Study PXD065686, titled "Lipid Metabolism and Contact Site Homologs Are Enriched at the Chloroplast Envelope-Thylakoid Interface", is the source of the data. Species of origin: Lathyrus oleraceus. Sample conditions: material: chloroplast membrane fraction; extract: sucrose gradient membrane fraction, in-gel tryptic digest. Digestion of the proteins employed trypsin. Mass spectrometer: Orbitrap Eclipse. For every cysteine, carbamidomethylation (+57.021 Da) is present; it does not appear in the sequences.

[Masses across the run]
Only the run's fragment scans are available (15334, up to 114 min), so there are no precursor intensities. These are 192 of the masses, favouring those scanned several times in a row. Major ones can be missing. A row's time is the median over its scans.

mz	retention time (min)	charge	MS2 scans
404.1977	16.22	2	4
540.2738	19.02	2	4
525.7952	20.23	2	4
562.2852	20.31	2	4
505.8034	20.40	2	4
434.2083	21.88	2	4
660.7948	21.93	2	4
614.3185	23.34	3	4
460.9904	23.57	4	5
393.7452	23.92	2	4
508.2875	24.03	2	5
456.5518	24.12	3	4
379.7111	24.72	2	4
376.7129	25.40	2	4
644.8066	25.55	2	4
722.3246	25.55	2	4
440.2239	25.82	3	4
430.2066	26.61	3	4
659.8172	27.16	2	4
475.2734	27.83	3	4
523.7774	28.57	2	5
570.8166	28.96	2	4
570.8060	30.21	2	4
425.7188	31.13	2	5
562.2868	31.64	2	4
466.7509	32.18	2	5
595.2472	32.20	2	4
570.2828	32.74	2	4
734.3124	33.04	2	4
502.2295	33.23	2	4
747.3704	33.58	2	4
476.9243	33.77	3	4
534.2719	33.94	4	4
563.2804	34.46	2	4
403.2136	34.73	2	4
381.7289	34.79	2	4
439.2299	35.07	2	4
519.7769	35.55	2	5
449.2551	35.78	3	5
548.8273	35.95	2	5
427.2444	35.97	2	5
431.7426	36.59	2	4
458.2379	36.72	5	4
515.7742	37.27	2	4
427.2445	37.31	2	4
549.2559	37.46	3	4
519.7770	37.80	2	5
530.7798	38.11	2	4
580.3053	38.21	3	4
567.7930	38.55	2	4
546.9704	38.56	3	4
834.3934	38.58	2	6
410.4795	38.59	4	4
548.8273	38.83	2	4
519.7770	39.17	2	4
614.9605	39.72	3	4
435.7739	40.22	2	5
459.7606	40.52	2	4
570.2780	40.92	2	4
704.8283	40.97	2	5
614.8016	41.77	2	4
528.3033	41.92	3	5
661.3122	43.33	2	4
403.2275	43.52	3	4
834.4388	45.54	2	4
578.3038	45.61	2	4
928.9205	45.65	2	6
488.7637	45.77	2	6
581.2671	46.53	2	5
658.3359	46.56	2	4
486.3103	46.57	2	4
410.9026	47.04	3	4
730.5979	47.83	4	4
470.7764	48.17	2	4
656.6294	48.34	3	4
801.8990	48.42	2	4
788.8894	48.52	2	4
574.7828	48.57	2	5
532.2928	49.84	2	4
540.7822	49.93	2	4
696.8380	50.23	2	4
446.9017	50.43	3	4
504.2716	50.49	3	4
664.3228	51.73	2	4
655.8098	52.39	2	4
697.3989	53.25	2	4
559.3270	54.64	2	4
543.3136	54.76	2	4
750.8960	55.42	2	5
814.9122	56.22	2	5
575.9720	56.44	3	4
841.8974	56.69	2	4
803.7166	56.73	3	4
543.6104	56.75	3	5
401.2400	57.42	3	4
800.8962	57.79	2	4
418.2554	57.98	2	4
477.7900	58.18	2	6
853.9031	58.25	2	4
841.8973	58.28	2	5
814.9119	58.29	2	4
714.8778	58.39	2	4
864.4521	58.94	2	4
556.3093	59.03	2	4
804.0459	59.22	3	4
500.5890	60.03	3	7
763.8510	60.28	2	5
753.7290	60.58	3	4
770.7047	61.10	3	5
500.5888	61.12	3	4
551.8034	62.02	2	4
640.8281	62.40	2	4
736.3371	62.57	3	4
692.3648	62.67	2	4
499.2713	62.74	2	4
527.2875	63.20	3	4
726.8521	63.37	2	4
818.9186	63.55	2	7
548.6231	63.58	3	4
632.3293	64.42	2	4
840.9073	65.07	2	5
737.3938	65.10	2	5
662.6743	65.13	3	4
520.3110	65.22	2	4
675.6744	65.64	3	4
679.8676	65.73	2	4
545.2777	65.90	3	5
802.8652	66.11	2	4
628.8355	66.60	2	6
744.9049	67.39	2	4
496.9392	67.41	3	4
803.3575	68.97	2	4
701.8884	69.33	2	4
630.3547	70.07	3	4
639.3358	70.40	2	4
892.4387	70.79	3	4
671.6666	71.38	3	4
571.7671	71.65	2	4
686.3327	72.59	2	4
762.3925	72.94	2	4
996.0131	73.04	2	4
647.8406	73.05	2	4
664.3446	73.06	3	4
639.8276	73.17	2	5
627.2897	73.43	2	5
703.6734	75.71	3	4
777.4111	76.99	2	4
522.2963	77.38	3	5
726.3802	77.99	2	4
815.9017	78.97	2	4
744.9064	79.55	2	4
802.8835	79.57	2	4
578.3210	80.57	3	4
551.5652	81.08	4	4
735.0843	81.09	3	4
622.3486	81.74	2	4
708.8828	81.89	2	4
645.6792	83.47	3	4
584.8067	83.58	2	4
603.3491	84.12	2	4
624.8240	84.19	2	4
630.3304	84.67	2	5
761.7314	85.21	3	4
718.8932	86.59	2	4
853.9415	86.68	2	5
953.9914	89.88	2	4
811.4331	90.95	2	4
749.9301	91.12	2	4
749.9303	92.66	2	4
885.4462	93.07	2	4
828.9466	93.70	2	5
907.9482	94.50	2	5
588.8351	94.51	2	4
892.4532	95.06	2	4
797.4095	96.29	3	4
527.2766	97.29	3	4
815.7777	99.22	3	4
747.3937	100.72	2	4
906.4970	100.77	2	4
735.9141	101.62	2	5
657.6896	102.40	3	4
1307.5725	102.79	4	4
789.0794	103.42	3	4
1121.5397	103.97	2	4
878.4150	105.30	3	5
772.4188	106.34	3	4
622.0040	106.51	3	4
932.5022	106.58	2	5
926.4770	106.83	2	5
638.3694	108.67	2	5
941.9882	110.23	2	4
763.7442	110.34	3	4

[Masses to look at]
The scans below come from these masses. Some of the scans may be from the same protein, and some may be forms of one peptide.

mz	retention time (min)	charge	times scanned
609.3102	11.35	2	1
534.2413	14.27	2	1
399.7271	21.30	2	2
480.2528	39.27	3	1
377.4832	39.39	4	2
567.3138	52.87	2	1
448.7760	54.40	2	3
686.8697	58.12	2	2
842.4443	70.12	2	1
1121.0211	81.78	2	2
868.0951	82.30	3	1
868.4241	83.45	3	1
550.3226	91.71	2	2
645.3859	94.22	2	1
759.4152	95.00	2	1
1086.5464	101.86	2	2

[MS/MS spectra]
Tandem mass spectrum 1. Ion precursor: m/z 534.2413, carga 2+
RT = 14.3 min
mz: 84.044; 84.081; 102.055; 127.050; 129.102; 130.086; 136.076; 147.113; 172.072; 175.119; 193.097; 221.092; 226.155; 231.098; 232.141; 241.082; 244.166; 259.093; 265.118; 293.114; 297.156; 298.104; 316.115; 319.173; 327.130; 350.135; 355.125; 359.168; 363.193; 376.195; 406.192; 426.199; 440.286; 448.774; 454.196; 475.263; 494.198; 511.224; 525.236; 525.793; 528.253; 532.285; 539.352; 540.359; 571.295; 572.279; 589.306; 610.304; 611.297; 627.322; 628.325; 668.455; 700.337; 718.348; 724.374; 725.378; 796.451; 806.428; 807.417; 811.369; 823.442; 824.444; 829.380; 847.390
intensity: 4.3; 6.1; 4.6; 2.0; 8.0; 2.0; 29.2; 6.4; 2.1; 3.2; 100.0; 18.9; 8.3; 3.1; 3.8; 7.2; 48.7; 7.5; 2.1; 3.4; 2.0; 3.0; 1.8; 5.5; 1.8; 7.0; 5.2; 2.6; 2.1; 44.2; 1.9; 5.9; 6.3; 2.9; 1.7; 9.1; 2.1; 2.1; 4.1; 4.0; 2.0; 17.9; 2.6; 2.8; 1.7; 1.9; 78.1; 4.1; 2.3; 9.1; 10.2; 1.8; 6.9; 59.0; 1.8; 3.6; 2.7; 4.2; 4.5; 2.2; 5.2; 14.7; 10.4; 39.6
Fragment assignments: 193.097 -> a2; 589.306 -> y7; 718.348 -> y8; 376.195 -> y4; 847.390 -> y9; 136.076 -> immonium Y; 221.092 -> b2; 532.285 -> y6; 829.380 -> y9-H2O; 475.263 -> y5; 259.093 -> internal EE; 241.082 -> internal EE-H2O; 350.135 -> b3; 700.337 -> y8-H2O; 319.173 -> y3; 102.055 -> immonium E; 84.044 -> immonium E-H2O; 525.236 -> p-H2O^2; 232.141 -> y2; 293.114 -> internal YE; 175.119 -> y1; 231.098 -> internal EE-CO; 298.104 -> internal EEG-H2O; 359.168 -> y4-NH3; 265.118 -> internal YE-CO; 572.279 -> y7-NH3; 316.115 -> internal EEG; 571.295 -> y7-H2O
Best candidate: GYEEGGVGSGR [very strong, 99%]
Further peaks fit a co-eluting peptide: GNNNKVPVPK, charge 2, m/z 533.80; its peaks: 147.113 -> y1; 172.072 -> b2; 244.166 -> y2; 440.286 -> y4; 528.253 -> b5; 539.352 -> y5; 627.322 -> b6; 724.374 -> b7; 823.442 -> b8

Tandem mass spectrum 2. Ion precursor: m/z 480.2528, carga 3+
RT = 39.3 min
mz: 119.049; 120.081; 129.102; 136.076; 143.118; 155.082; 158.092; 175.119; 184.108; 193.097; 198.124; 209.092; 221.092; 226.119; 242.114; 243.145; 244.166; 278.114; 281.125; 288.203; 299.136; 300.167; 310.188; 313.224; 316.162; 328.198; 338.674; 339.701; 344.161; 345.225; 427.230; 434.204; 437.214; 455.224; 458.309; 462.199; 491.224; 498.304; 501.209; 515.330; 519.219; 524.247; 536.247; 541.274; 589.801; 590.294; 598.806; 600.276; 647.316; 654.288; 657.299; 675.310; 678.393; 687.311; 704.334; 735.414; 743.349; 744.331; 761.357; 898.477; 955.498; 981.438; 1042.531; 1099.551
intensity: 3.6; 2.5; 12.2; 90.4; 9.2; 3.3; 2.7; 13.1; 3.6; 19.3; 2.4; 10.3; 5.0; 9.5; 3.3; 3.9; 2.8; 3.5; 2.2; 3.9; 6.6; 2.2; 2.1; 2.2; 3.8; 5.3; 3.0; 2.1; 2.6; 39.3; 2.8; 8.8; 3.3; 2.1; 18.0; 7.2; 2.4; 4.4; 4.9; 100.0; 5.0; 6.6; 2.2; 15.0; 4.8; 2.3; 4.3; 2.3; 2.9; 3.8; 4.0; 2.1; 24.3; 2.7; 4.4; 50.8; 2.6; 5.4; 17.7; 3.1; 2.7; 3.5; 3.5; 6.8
Fragment assignments: 515.330 -> y5; 136.076 -> immonium Y; 735.414 -> y7; 345.225 -> y3; 678.393 -> y6; 193.097 -> internal GY-CO; 458.309 -> y4; 761.357 -> b8; 541.274 -> b6; 175.119 -> y1; 226.119 -> b2-NH3; 462.199 -> internal PGSGY; 1099.551 -> y11; 299.136 -> internal PGSG; 524.247 -> b6-NH3; 744.331 -> b8-NH3; 328.198 -> y3-NH3; 519.219 -> internal PGSGYG; 221.092 -> internal GY; 589.801 -> y12-H2O^2; 498.304 -> y5-NH3; 704.334 -> b7; 598.806 -> y12^2; 243.145 -> b2; 288.203 -> y2; 278.114 -> internal GYG; 981.438 -> b10; 1042.531 -> y10; 155.082 -> internal PG; 242.114 -> internal PGS; 898.477 -> y8; 158.092 -> y1-NH3; 955.498 -> y9; 687.311 -> b7-NH3; 344.161 -> b7-NH3^2; 743.349 -> b8-H2O; 491.224 -> b10^2; 590.294 -> y12-NH3^2; 339.701 -> y6^2
Best candidate: NKPGSGYGYGLGIR [very strong, 98%]

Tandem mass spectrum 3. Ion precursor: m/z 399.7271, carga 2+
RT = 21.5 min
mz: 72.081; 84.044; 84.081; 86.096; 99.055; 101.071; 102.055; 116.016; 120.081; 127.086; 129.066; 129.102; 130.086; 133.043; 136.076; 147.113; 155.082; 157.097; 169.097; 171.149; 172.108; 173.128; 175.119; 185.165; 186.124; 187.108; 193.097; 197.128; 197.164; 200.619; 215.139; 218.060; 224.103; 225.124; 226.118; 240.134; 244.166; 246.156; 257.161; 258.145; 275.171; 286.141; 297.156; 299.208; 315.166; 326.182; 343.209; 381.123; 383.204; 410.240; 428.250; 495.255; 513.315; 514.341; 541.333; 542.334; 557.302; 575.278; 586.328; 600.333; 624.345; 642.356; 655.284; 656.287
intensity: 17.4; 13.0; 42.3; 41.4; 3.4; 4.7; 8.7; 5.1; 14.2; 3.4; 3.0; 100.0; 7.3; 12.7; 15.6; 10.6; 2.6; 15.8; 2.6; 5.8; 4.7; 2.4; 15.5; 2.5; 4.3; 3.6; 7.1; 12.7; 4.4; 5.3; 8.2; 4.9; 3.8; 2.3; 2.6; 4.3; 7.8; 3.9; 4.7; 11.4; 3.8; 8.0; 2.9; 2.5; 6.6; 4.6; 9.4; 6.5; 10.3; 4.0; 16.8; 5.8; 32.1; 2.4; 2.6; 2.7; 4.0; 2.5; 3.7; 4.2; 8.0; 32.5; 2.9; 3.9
Fragment assignments: 129.102 -> a2; 86.096 -> immonium L/I; 642.356 -> y6; 513.315 -> y5; 72.081 -> immonium V; 157.097 -> b2; 175.119 -> y1; 84.044 -> immonium E-H2O; 258.145 -> a3; 383.204 -> y4-NH3; 343.209 -> y3; 102.055 -> immonium E; 286.141 -> b3; 200.619 -> y4^2; 257.161 -> y5^2; 326.182 -> y3-NH3; 246.156 -> y2; 127.086 -> internal GP-CO; 155.082 -> internal GP; 169.097 -> internal PA; 226.118 -> internal GPA
Best candidate: GVEIGPAR [very strong, 99%]

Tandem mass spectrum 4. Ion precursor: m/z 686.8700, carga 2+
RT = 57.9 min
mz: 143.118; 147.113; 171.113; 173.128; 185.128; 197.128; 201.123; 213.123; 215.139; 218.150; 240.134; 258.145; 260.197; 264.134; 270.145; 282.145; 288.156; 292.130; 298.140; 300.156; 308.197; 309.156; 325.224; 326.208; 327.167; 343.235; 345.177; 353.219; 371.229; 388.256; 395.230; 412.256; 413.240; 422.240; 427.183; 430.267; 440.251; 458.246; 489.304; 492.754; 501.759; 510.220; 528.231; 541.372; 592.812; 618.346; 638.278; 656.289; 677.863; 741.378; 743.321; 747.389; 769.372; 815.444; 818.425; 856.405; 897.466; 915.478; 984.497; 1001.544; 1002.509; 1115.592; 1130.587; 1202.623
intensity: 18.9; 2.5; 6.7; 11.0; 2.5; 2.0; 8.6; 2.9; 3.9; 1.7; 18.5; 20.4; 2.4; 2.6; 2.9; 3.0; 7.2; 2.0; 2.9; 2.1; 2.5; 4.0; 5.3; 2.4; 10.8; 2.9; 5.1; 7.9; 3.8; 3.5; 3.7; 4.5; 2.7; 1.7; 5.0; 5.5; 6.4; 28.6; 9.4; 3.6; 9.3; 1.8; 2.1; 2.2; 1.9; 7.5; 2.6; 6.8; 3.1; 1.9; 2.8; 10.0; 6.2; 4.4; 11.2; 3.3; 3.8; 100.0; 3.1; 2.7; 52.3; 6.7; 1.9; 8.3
Fragment assignments: 915.478 -> y8; 1002.509 -> y9; 458.246 -> y8^2; 258.145 -> b3; 143.118 -> a2; 240.134 -> b3-H2O; 818.425 -> y7; 173.128 -> internal LS-CO; 747.389 -> y6; 489.304 -> y4; 501.759 -> y9^2; 201.123 -> internal LS; 1202.623 -> y11; 353.219 -> b4-H2O; 618.346 -> y5; 288.156 -> internal SLS; 656.289 -> internal PAEETQ; 1115.592 -> y10; 171.113 -> b2; 440.251 -> b5-H2O; 427.183 -> internal PAEE; 371.229 -> b4; 897.466 -> y8-H2O; 492.754 -> y9-H2O^2; 388.256 -> y3; 984.497 -> y9-H2O; 677.863 -> p-H2O^2; 298.140 -> internal PAE; 270.145 -> internal SLS-H2O; 343.235 -> a4; 147.113 -> y1; 260.197 -> y2; 528.231 -> internal PAEET; 592.812 -> y11-H2O^2
Best candidate: GLSLSPAEETQLK [very strong, 99%]

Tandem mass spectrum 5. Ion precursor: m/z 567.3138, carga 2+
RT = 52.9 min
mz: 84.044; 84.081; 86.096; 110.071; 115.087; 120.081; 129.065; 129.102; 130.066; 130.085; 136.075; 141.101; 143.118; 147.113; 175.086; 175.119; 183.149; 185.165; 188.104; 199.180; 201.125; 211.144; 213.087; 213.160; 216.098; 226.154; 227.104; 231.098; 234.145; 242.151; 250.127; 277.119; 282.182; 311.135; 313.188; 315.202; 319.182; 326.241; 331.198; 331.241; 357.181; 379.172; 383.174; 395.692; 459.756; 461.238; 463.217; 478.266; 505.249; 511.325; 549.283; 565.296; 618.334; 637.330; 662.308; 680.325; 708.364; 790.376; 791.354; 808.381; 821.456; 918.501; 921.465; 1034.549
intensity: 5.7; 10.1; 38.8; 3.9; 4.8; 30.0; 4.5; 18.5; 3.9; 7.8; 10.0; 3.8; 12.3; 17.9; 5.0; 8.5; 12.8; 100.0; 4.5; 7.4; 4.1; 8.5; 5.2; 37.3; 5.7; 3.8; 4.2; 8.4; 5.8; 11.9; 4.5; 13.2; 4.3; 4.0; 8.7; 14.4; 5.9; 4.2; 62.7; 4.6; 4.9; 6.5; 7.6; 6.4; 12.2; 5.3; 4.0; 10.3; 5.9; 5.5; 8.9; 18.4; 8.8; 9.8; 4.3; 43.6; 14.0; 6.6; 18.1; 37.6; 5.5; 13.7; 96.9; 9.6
Fragment assignments: 185.165 -> a2; 921.465 -> y8; 331.198 -> y3; 680.325 -> y6; 86.096 -> immonium L/I; 808.381 -> y7; 213.160 -> b2; 120.081 -> immonium F; 129.102 -> y1-H2O; 565.296 -> y5; 791.354 -> y7-NH3; 147.113 -> y1; 242.151 -> internal LQ; 478.266 -> y4; 84.081 -> immonium K-NH3; 1034.549 -> y9; 313.188 -> y3-H2O; 130.085 -> y1-NH3; 790.376 -> y7-H2O; 395.692 -> y7-H2O^2; 234.145 -> y2; 84.044 -> immonium Q-NH3; 461.238 -> y8^2; 662.308 -> y6-H2O; 326.241 -> b3
Best candidate: VILQDSFPSK [very strong, 99%]

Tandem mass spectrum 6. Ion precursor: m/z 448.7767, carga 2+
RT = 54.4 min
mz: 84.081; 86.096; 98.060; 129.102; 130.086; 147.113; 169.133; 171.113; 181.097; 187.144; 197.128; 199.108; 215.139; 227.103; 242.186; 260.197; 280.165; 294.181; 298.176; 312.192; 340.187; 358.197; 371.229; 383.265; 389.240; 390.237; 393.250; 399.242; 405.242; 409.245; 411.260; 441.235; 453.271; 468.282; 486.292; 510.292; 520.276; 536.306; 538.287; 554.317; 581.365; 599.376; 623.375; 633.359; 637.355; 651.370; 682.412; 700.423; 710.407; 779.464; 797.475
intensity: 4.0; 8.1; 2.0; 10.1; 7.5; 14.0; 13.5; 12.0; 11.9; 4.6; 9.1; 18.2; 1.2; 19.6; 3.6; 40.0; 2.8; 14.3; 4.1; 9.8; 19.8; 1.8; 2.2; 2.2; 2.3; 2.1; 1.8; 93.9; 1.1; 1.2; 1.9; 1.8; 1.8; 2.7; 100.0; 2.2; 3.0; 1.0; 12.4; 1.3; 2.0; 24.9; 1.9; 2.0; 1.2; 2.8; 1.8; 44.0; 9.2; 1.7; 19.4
Fragment assignments: 486.292 -> y4; 399.242 -> y7^2; 700.423 -> y6; 260.197 -> y2; 599.376 -> y5; 340.187 -> internal IPE; 227.103 -> internal PE; 797.475 -> y7; 199.108 -> internal PT; 294.181 -> internal PTI-H2O; 147.113 -> y1; 169.133 -> a2; 538.287 -> internal PTIPE; 171.113 -> internal PT-CO; 181.097 -> internal PT-H2O; 129.102 -> y1-H2O; 312.192 -> internal PTI; 197.128 -> b2; 86.096 -> immonium L/I; 130.086 -> y1-NH3; 187.144 -> internal TI-CO; 298.176 -> b3; 84.081 -> immonium K-NH3; 242.186 -> y2-H2O; 651.370 -> internal PTIPEI; 280.165 -> b3-H2O; 468.282 -> y4-H2O; 389.240 -> y3; 371.229 -> y3-H2O; 383.265 -> a4; 390.237 -> y7-H2O^2; 581.365 -> y5-H2O; 411.260 -> b4; 453.271 -> internal IPEI; 682.412 -> y6-H2O; 441.235 -> internal TIPE; 393.250 -> b4-H2O; 779.464 -> y7-H2O; 409.245 -> internal PTIP; 637.355 -> b6; 215.139 -> internal TI
Best candidate: VPTIPEIK [very strong, 99%]

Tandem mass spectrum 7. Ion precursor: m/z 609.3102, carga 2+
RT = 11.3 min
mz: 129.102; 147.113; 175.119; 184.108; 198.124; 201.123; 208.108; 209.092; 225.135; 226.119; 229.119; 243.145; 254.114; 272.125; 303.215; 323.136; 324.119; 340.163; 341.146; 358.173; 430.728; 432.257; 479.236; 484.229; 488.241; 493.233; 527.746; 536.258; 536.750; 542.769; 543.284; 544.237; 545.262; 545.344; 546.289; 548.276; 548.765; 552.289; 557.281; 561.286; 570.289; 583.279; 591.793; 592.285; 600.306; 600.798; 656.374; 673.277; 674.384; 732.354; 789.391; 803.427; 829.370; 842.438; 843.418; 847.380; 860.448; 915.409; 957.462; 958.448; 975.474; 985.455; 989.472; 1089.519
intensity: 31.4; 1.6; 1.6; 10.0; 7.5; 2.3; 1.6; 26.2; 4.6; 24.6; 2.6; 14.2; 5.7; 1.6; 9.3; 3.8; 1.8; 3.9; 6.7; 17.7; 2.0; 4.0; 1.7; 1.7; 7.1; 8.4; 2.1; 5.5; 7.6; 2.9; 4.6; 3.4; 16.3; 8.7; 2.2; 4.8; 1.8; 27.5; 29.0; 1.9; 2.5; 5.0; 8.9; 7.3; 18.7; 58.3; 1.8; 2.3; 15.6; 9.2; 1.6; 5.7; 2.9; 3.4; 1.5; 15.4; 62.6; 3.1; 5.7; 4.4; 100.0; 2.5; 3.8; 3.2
Fragment assignments: 975.474 -> y8; 860.448 -> y7; 600.798 -> p-NH3^2; 129.102 -> y1-H2O; 552.289 -> y9^2; 226.119 -> b2-NH3; 600.306 -> p-H2O^2; 358.173 -> b3; 674.384 -> y5; 243.145 -> b2; 303.215 -> y2; 545.344 -> y4; 488.241 -> y8^2; 341.146 -> b3-NH3; 957.462 -> y8-H2O; 803.427 -> y6; 536.258 -> b9^2; 225.135 -> b2-H2O; 543.284 -> y9-H2O^2; 958.448 -> y8-NH3; 432.257 -> y3; 340.163 -> b3-H2O; 842.438 -> y7-H2O; 544.237 -> b5; 915.409 -> b8; 673.277 -> b6; 527.746 -> b9-NH3^2; 430.728 -> y7^2; 656.374 -> y5-H2O; 479.236 -> y8-H2O^2; 147.113 -> y1; 843.418 -> y7-NH3
Best candidate: NKDGEELERK [very strong, 99%]

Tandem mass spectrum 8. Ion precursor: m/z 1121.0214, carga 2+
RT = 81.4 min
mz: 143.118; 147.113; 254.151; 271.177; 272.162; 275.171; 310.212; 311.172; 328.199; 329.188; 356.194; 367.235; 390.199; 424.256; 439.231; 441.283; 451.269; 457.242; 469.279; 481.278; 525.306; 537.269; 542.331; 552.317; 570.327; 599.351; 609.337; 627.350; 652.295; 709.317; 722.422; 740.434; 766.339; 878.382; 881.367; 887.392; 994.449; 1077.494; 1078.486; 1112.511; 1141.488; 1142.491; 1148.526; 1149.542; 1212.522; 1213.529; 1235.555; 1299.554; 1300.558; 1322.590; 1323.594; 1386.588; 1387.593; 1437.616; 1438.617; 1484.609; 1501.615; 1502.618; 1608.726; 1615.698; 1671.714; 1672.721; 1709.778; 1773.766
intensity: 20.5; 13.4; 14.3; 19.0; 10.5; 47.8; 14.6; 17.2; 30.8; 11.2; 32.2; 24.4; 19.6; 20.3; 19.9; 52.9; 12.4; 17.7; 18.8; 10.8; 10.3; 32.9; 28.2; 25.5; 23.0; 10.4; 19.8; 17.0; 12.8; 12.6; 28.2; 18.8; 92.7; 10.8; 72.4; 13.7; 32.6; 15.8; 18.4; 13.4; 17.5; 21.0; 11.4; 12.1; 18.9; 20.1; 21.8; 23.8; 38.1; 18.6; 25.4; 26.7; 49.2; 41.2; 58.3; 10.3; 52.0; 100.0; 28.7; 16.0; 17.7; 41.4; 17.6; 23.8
Fragment assignments: nothing assigned
Best candidate: unassigned

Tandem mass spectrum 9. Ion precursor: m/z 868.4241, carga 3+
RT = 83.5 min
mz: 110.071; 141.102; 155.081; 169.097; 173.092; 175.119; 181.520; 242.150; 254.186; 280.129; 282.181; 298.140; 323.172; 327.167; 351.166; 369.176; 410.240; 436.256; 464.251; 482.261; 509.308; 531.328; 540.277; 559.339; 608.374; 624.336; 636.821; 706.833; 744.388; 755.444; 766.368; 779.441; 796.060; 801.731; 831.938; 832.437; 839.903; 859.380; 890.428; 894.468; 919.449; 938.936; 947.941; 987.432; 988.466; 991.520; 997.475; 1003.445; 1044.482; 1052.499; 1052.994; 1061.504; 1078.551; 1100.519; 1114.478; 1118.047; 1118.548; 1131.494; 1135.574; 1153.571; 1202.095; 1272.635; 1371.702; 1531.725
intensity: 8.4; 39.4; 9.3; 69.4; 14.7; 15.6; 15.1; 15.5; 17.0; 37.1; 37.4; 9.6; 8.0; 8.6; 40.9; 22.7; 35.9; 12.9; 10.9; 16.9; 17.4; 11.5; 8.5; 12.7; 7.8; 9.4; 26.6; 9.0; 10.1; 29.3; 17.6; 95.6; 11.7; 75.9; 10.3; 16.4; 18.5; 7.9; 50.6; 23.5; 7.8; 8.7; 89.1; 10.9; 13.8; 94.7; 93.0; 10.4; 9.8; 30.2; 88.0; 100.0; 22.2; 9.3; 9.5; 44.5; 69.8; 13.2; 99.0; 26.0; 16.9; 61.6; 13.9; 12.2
Fragment assignments: 1061.504 -> y19^2; 1135.574 -> y11; 779.441 -> y7; 991.520 -> y9; 997.475 -> y18^2; 947.941 -> y17^2; 1052.994 -> y19-NH3^2; 801.731 -> y22^3; 1118.548 -> y11-NH3; 169.097 -> internal AP; 1272.635 -> y12; 890.428 -> y16^2; 1118.047 -> y20^2; 351.166 -> b4-H2O; 141.102 -> internal AP-CO; 282.181 -> internal PAI; 280.129 -> b3-H2O; 410.240 -> internal PAIQ; 1052.499 -> y19-H2O^2; 636.821 -> y12^2; 1153.571 -> y21^2; 894.468 -> y8; 369.176 -> b4; 1078.551 -> y10; 839.903 -> y15^2; 766.368 -> y14^2; 509.308 -> internal PAIQV; 1202.095 -> y22^2; 482.261 -> b5; 175.119 -> y1; 242.150 -> internal IQ; 173.092 -> a2; 1371.702 -> y13; 988.466 -> y18-H2O^2; 1531.725 -> y14; 464.251 -> b5-H2O; 298.140 -> b3; 624.336 -> internal PAIQVD; 938.936 -> y17-H2O^2; 110.071 -> immonium H
Best candidate: EAPAIQVDTFCVHGSPN[Deamidated]GYITGIR [very strong, 99%]

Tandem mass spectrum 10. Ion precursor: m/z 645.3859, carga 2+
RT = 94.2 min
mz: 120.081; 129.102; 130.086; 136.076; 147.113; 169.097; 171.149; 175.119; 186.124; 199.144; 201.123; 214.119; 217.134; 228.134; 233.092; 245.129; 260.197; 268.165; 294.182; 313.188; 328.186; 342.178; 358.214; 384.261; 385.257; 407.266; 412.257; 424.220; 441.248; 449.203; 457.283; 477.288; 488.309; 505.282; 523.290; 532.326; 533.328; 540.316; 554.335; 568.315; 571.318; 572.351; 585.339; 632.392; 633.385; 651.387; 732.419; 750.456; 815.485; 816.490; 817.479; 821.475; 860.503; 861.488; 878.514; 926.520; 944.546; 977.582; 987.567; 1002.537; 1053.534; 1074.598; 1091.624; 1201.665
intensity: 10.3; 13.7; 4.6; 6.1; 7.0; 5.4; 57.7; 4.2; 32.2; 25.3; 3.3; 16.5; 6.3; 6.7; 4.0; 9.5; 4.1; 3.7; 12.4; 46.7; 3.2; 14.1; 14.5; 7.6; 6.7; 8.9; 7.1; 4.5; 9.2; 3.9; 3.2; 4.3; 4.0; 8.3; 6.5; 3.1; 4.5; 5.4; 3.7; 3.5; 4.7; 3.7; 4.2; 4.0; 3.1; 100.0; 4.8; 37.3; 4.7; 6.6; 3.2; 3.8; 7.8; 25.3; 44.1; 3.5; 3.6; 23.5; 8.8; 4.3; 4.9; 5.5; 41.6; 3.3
Fragment assignments: 651.387 -> y5; 171.149 -> a2; 313.188 -> b3; 878.514 -> y7; 1091.624 -> y9; 750.456 -> y6; 186.124 -> internal VN-CO; 199.144 -> b2; 861.488 -> y7-NH3; 977.582 -> y8; 214.119 -> internal VN; 358.214 -> internal PFL; 342.178 -> internal NVQ; 129.102 -> y1-H2O; 294.182 -> y2; 120.081 -> immonium F; 245.129 -> internal PF; 441.248 -> internal VNVQ; 407.266 -> y3; 505.282 -> internal PFLF; 384.261 -> a4; 412.257 -> b4; 147.113 -> y1; 228.134 -> internal VQ; 523.290 -> b5-NH3; 217.134 -> internal PF-CO; 1074.598 -> y9-NH3; 540.316 -> b5; 130.086 -> y1-NH3; 554.335 -> y4; 457.283 -> internal VPFL
Best candidate: VVNVQVPFLFK [very strong, 99%]

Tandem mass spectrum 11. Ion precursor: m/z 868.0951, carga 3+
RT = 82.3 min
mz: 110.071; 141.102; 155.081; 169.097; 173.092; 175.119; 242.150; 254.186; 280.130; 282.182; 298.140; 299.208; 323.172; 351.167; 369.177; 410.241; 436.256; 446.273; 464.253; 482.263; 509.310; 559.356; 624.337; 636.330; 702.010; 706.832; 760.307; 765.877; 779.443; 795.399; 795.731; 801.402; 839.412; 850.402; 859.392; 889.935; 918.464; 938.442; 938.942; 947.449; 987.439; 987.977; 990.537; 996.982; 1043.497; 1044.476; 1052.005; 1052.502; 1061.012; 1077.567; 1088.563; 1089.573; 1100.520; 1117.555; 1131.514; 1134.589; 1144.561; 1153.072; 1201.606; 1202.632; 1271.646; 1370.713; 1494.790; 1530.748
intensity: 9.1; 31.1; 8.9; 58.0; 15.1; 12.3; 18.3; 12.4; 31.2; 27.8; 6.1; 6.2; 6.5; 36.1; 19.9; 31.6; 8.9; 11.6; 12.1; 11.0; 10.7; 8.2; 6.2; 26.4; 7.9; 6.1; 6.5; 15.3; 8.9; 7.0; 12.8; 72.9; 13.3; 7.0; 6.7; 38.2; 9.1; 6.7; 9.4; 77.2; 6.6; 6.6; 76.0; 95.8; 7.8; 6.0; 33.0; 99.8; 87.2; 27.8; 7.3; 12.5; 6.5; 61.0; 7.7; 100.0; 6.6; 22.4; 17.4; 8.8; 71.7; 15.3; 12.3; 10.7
Against scan 9, the neutral mass is about 0.99 Da lighter. The peaks in common include scan 9's b3, b4, b5, y1 and y7. Shifted by that mass, divided by the ion's charge: scan 9's y9 to 990.537, y10 to 1077.567, y11 to 1134.589, y12 to 1271.646, y12^2 to 636.330.
Fragment assignments: 1134.589 -> y11; 1052.502 -> y19-NH3^2; 996.982 -> y18^2; 1061.012 -> y19^2; 947.449 -> y17^2; 990.537 -> y9; 801.402 -> y22^3; 1271.646 -> y12; 1117.555 -> y20^2; 169.097 -> internal AP; 889.935 -> y16^2; 351.167 -> b4-H2O; 1052.005 -> y19-H2O^2; 410.241 -> internal PAIQ; 280.130 -> b3-H2O; 141.102 -> internal AP-CO; 282.182 -> internal PAI; 1077.567 -> y10; 636.330 -> y12^2; 1153.072 -> y21^2; 369.177 -> b4; 242.150 -> internal IQ; 1201.606 -> y22^2; 1370.713 -> y13; 765.877 -> y14^2; 173.092 -> a2; 839.412 -> y15^2; 175.119 -> y1; 464.253 -> b5-H2O; 446.273 -> y4; 482.263 -> b5; 1530.748 -> y14; 509.310 -> internal PAIQV; 938.942 -> y17-NH3^2; 110.071 -> immonium H; 779.443 -> y7; 559.356 -> y5; 938.442 -> y17-H2O^2; 1144.561 -> y21-NH3^2; 987.977 -> y18-H2O^2; 624.337 -> internal PAIQVD; 298.140 -> b3
Best candidate: EAPAIQVDTFCVHGSPNGYITGIR [very strong, 99%]

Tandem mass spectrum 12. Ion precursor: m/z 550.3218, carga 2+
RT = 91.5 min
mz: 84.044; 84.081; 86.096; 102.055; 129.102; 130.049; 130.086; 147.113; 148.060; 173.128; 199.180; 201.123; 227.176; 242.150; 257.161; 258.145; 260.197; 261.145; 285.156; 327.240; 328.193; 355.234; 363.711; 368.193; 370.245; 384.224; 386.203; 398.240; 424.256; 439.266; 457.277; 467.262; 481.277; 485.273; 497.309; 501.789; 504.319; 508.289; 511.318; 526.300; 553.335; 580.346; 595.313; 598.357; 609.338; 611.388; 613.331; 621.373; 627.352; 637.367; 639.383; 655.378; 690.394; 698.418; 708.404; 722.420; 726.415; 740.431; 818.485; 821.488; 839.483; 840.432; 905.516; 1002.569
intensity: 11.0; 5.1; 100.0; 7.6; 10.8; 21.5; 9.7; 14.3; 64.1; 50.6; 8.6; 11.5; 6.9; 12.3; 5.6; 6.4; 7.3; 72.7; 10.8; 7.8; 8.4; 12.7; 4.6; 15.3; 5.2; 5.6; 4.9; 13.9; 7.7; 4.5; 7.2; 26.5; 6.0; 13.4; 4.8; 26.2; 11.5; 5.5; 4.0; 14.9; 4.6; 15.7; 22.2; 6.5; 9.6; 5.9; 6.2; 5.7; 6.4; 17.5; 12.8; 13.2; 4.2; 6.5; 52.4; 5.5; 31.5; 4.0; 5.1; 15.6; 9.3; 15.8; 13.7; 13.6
Fragment assignments: 86.096 -> immonium L/I; 261.145 -> y2; 148.060 -> y1; 708.404 -> b9-H2O; 173.128 -> a2; 726.415 -> b9; 467.262 -> b6-H2O; 130.049 -> y1-H2O; 637.367 -> b8-H2O; 580.346 -> b7-H2O; 821.488 -> b10-H2O; 368.193 -> b5-H2O; 485.273 -> b6; 655.378 -> b8; 355.234 -> internal IGAI; 242.150 -> internal IGA; 201.123 -> b2; 84.044 -> immonium E-H2O; 285.156 -> internal VGAG; 199.180 -> internal II-CO; 102.055 -> immonium E; 457.277 -> a6; 227.176 -> internal II; 598.357 -> b7; 698.418 -> a9; 258.145 -> b3; 386.203 -> b5
Best candidate: TVGAGVIGAIIE [very strong, 99%]

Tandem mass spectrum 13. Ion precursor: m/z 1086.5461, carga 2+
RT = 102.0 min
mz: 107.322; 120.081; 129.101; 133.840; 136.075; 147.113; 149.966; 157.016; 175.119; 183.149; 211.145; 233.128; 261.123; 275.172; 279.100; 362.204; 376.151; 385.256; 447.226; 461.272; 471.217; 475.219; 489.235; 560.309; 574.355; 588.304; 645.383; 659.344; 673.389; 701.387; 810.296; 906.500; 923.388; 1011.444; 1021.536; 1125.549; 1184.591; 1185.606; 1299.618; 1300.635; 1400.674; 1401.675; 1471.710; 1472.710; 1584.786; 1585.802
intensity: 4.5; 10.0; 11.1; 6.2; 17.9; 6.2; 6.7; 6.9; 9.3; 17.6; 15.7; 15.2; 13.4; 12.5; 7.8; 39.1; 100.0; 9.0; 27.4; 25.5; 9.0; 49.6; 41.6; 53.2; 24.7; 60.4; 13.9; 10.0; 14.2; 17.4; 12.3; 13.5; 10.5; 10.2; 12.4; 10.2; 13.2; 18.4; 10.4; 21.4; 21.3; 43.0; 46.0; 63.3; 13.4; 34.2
Fragment assignments: 376.151 -> internal PYD; 1472.710 -> y14+i; 588.304 -> b5; 560.309 -> a5; 475.219 -> internal PYDV; 1471.710 -> y14; 489.235 -> b4; 362.204 -> y4; 461.272 -> y5; 574.355 -> y6; 1400.674 -> y13; 136.075 -> immonium Y; 183.149 -> a2; 701.387 -> b6; 211.145 -> b2; 233.128 -> internal PY-CO; 673.389 -> a6; 906.500 -> y9; 261.123 -> internal PY; 1584.786 -> y15; 1184.591 -> y11; 275.172 -> y3; 1021.536 -> y10; 129.101 -> y1-H2O; 1299.618 -> y12; 120.081 -> immonium F; 659.344 -> internal PYDVIA; 471.217 -> b4-H2O; 279.100 -> internal YD; 147.113 -> y1
Best candidate: LPYDVIATDYDNFALVSGAK [very strong, 99%]

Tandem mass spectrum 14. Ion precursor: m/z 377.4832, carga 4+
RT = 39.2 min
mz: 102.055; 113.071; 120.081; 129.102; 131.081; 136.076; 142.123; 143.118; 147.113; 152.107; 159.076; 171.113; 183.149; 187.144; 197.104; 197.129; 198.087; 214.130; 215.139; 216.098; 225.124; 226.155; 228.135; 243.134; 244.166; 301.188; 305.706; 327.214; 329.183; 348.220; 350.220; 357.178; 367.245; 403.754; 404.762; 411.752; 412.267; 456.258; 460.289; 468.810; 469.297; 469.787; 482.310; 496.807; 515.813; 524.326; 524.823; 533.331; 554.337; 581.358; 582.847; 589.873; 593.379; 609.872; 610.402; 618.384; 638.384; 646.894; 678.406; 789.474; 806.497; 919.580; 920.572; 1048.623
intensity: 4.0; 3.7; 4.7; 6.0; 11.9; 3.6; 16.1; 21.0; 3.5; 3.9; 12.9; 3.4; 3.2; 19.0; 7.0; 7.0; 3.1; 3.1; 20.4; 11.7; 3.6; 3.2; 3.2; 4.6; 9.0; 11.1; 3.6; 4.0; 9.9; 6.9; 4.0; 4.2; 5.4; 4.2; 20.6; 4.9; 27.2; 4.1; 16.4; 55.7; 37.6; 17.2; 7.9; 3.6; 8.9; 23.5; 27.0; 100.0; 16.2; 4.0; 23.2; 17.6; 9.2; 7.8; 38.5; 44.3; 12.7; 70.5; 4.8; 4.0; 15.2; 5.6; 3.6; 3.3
Fragment assignments: 533.331 -> y9^2; 646.894 -> y12^2; 468.810 -> y8^2; 618.384 -> y11^2; 610.402 -> y5; 412.267 -> y7^2; 524.823 -> y9-NH3^2; 524.326 -> y9-H2O^2; 143.118 -> internal GI-CO; 215.139 -> b2; 187.144 -> a2; 589.873 -> y10^2; 806.497 -> y7-NH3; 159.076 -> internal TG; 638.384 -> y12-NH3^2; 131.081 -> internal TG-CO; 216.098 -> internal TGG; 301.188 -> a4; 329.183 -> b4; 593.379 -> y5-NH3; 244.166 -> y2; 609.872 -> y11-NH3^2; 197.129 -> b2-H2O; 129.102 -> y1-H2O; 919.580 -> y8-NH3; 367.245 -> internal RPI; 243.134 -> internal IE; 403.754 -> y7-NH3^2; 357.178 -> internal GGIE; 456.258 -> internal ELGR; 581.358 -> y10-NH3^2; 102.055 -> immonium E; 327.214 -> internal LGR; 225.124 -> internal IE-H2O; 305.706 -> y5^2; 147.113 -> y1; 171.113 -> internal GI; 1048.623 -> y9-NH3; 226.155 -> y2-H2O; 228.135 -> internal GGI; 214.130 -> internal GR; 198.087 -> internal TGG-H2O
Best candidate: ITGGIELGRPIRPK [very strong, 99%]

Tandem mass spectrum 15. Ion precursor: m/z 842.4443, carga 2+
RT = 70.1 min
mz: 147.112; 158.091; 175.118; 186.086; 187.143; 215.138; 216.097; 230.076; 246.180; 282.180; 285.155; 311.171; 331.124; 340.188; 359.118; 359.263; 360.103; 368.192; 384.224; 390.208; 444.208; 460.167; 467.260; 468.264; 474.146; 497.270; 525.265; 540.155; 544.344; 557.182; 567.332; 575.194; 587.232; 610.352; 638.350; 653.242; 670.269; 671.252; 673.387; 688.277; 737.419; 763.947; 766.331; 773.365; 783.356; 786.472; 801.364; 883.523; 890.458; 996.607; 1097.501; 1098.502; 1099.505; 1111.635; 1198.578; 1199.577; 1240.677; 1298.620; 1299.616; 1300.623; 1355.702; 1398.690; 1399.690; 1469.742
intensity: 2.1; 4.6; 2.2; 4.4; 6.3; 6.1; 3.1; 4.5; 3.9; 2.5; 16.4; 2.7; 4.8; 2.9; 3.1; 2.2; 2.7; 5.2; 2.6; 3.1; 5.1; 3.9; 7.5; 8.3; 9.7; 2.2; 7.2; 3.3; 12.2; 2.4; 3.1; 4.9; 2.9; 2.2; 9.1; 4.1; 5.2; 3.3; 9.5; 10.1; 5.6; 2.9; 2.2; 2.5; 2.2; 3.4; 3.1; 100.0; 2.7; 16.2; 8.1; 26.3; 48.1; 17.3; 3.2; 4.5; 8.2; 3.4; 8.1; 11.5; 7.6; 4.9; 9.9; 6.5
Fragment assignments: 883.523 -> y9; 1111.635 -> y11; 996.607 -> y10; 544.344 -> y6; 688.277 -> b6; 474.146 -> internal NDED; 673.387 -> y7; 1240.677 -> y12; 1355.702 -> y13; 525.265 -> internal PIEGGA; 1469.742 -> y14; 187.143 -> a2; 215.138 -> b2; 670.269 -> b6-H2O; 444.208 -> b4; 331.124 -> internal TND; 230.076 -> internal ND; 186.086 -> internal GGA; 246.180 -> y2; 460.167 -> internal TNDE; 786.472 -> y8; 671.252 -> b6-NH3; 359.118 -> internal NDE; 216.097 -> internal TN; 801.364 -> b7; 340.188 -> internal PIE; 360.103 -> internal DED; 311.171 -> b3-H2O; 773.365 -> a7; 783.356 -> b7-H2O; 359.263 -> y3; 147.112 -> y1
Best candidate: ITNDEDLPIEGGAIVK [very strong, 99%]

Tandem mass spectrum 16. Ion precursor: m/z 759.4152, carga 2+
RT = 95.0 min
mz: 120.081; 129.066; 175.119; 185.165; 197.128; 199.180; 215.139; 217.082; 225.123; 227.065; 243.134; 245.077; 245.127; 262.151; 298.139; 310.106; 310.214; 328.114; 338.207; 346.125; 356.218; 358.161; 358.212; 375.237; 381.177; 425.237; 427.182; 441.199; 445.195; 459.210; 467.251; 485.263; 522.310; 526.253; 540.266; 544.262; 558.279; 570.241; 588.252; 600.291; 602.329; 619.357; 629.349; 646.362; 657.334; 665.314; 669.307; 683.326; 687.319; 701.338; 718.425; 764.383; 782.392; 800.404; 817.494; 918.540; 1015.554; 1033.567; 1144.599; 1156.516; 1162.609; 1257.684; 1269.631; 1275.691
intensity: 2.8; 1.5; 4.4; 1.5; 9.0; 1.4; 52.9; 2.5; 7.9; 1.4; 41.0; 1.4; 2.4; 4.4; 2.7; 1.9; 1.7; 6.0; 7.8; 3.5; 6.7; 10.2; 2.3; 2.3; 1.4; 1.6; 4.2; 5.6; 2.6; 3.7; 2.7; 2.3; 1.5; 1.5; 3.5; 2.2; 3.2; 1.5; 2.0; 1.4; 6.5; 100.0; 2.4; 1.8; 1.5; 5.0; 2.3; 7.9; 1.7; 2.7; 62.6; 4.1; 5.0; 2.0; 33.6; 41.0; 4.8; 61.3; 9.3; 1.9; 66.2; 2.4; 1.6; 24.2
Fragment assignments: 619.357 -> y5; 1162.609 -> y10; 718.425 -> y6; 1033.567 -> y9; 215.139 -> a2; 918.540 -> y8; 243.134 -> b2; 817.494 -> y7; 1275.691 -> y11; 358.161 -> internal IED; 1144.599 -> y10-H2O; 197.128 -> internal VP; 225.123 -> b2-H2O; 683.326 -> b6-H2O; 338.207 -> b3-H2O; 356.218 -> b3; 602.329 -> y5-NH3; 328.114 -> internal EDT-H2O; 782.392 -> b7-H2O; 1015.554 -> y9-H2O; 175.119 -> y1; 262.151 -> y2; 459.210 -> internal IEDT; 346.125 -> internal EDT; 120.081 -> immonium F; 467.251 -> b4-H2O; 701.338 -> b6; 445.195 -> internal EDTV; 217.082 -> internal DT; 245.127 -> y2-NH3; 1257.684 -> y11-H2O; 629.349 -> y11-H2O^2; 358.212 -> y3-NH3; 375.237 -> y3; 485.263 -> b4; 800.404 -> b7; 522.310 -> y4; 600.291 -> b5; 227.065 -> internal ED-H2O; 245.077 -> internal ED
Best candidate: EIIEDTVVPFLSR [very strong, 99%]

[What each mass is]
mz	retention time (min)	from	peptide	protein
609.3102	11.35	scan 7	NKDGEELERK	Outer envelope protein 80 (A0A9D4X4X6)
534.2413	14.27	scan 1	GYEEGGVGSGR	Outer envelope protein 80 (A0A9D4X4X6)
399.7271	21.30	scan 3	GVEIGPAR	Outer envelope protein 80 (A0A9D4X4X6)
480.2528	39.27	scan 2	NKPGSGYGYGLGIR	Outer envelope protein 80 (A0A9D4X4X6)
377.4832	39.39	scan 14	ITGGIELGRPIRPK	Outer envelope protein 80 (A0A9D4X4X6)
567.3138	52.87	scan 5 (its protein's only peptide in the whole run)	VILQDSFPSK	Ubiquinol oxidase (A0A9D5BP38) (rests on one peptide)
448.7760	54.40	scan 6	VPTIPEIK	Uncharacterized protein (A0A9D4ZTV3)
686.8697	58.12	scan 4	GLSLSPAEETQLK	Outer envelope protein 80 (A0A9D4X4X6)
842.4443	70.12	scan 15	ITNDEDLPIEGGAIVK	Protein translocase subunit SecA (A0A9D5AFF7)
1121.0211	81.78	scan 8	unlabelled	-
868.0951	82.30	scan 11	EAPAIQVDTFCVHGSPNGYITGIR	Lipocalin/cytosolic fatty-acid binding domain-containing protein (A0A9D4YAG4)
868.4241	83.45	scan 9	EAPAIQVDTFCVHGSPN[Deamidated]GYITGIR	Lipocalin/cytosolic fatty-acid binding domain-containing protein (A0A9D4YAG4)
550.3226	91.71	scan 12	TVGAGVIGAIIE	tufA
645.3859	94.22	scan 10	VVNVQVPFLFK	ABC transporter B member 25 (A0A9D4Y885)
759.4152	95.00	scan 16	EIIEDTVVPFLSR	Protein translocase subunit SecA (A0A9D5AFF7)
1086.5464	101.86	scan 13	LPYDVIATDYDNFALVSGAK	Lipocalin/cytosolic fatty-acid binding domain-containing protein (A0A9D4YAG4)

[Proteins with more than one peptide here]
- Scans 1, 2, 3, 4, 7 and 14: 6 peptides of Outer envelope protein 80 (KIW84_057916, A0A9D4X4X6). These scans cover residues 111-123, 140-149, 465-478, 566-573, 603-613 and 657-670 of its 700 residues.
- Scans 9, 11 and 13: 2 peptides of Lipocalin/cytosolic fatty-acid binding domain-containing protein (KIW84_020379, A0A9D4YAG4). These scans cover residues 150-173 and 214-233 of its 331 residues.
- Scans 15 and 16: 2 peptides of Protein translocase subunit SecA (KIW84_052581, A0A9D5AFF7). These scans cover residues 618-630 and 805-820 of its 1099 residues.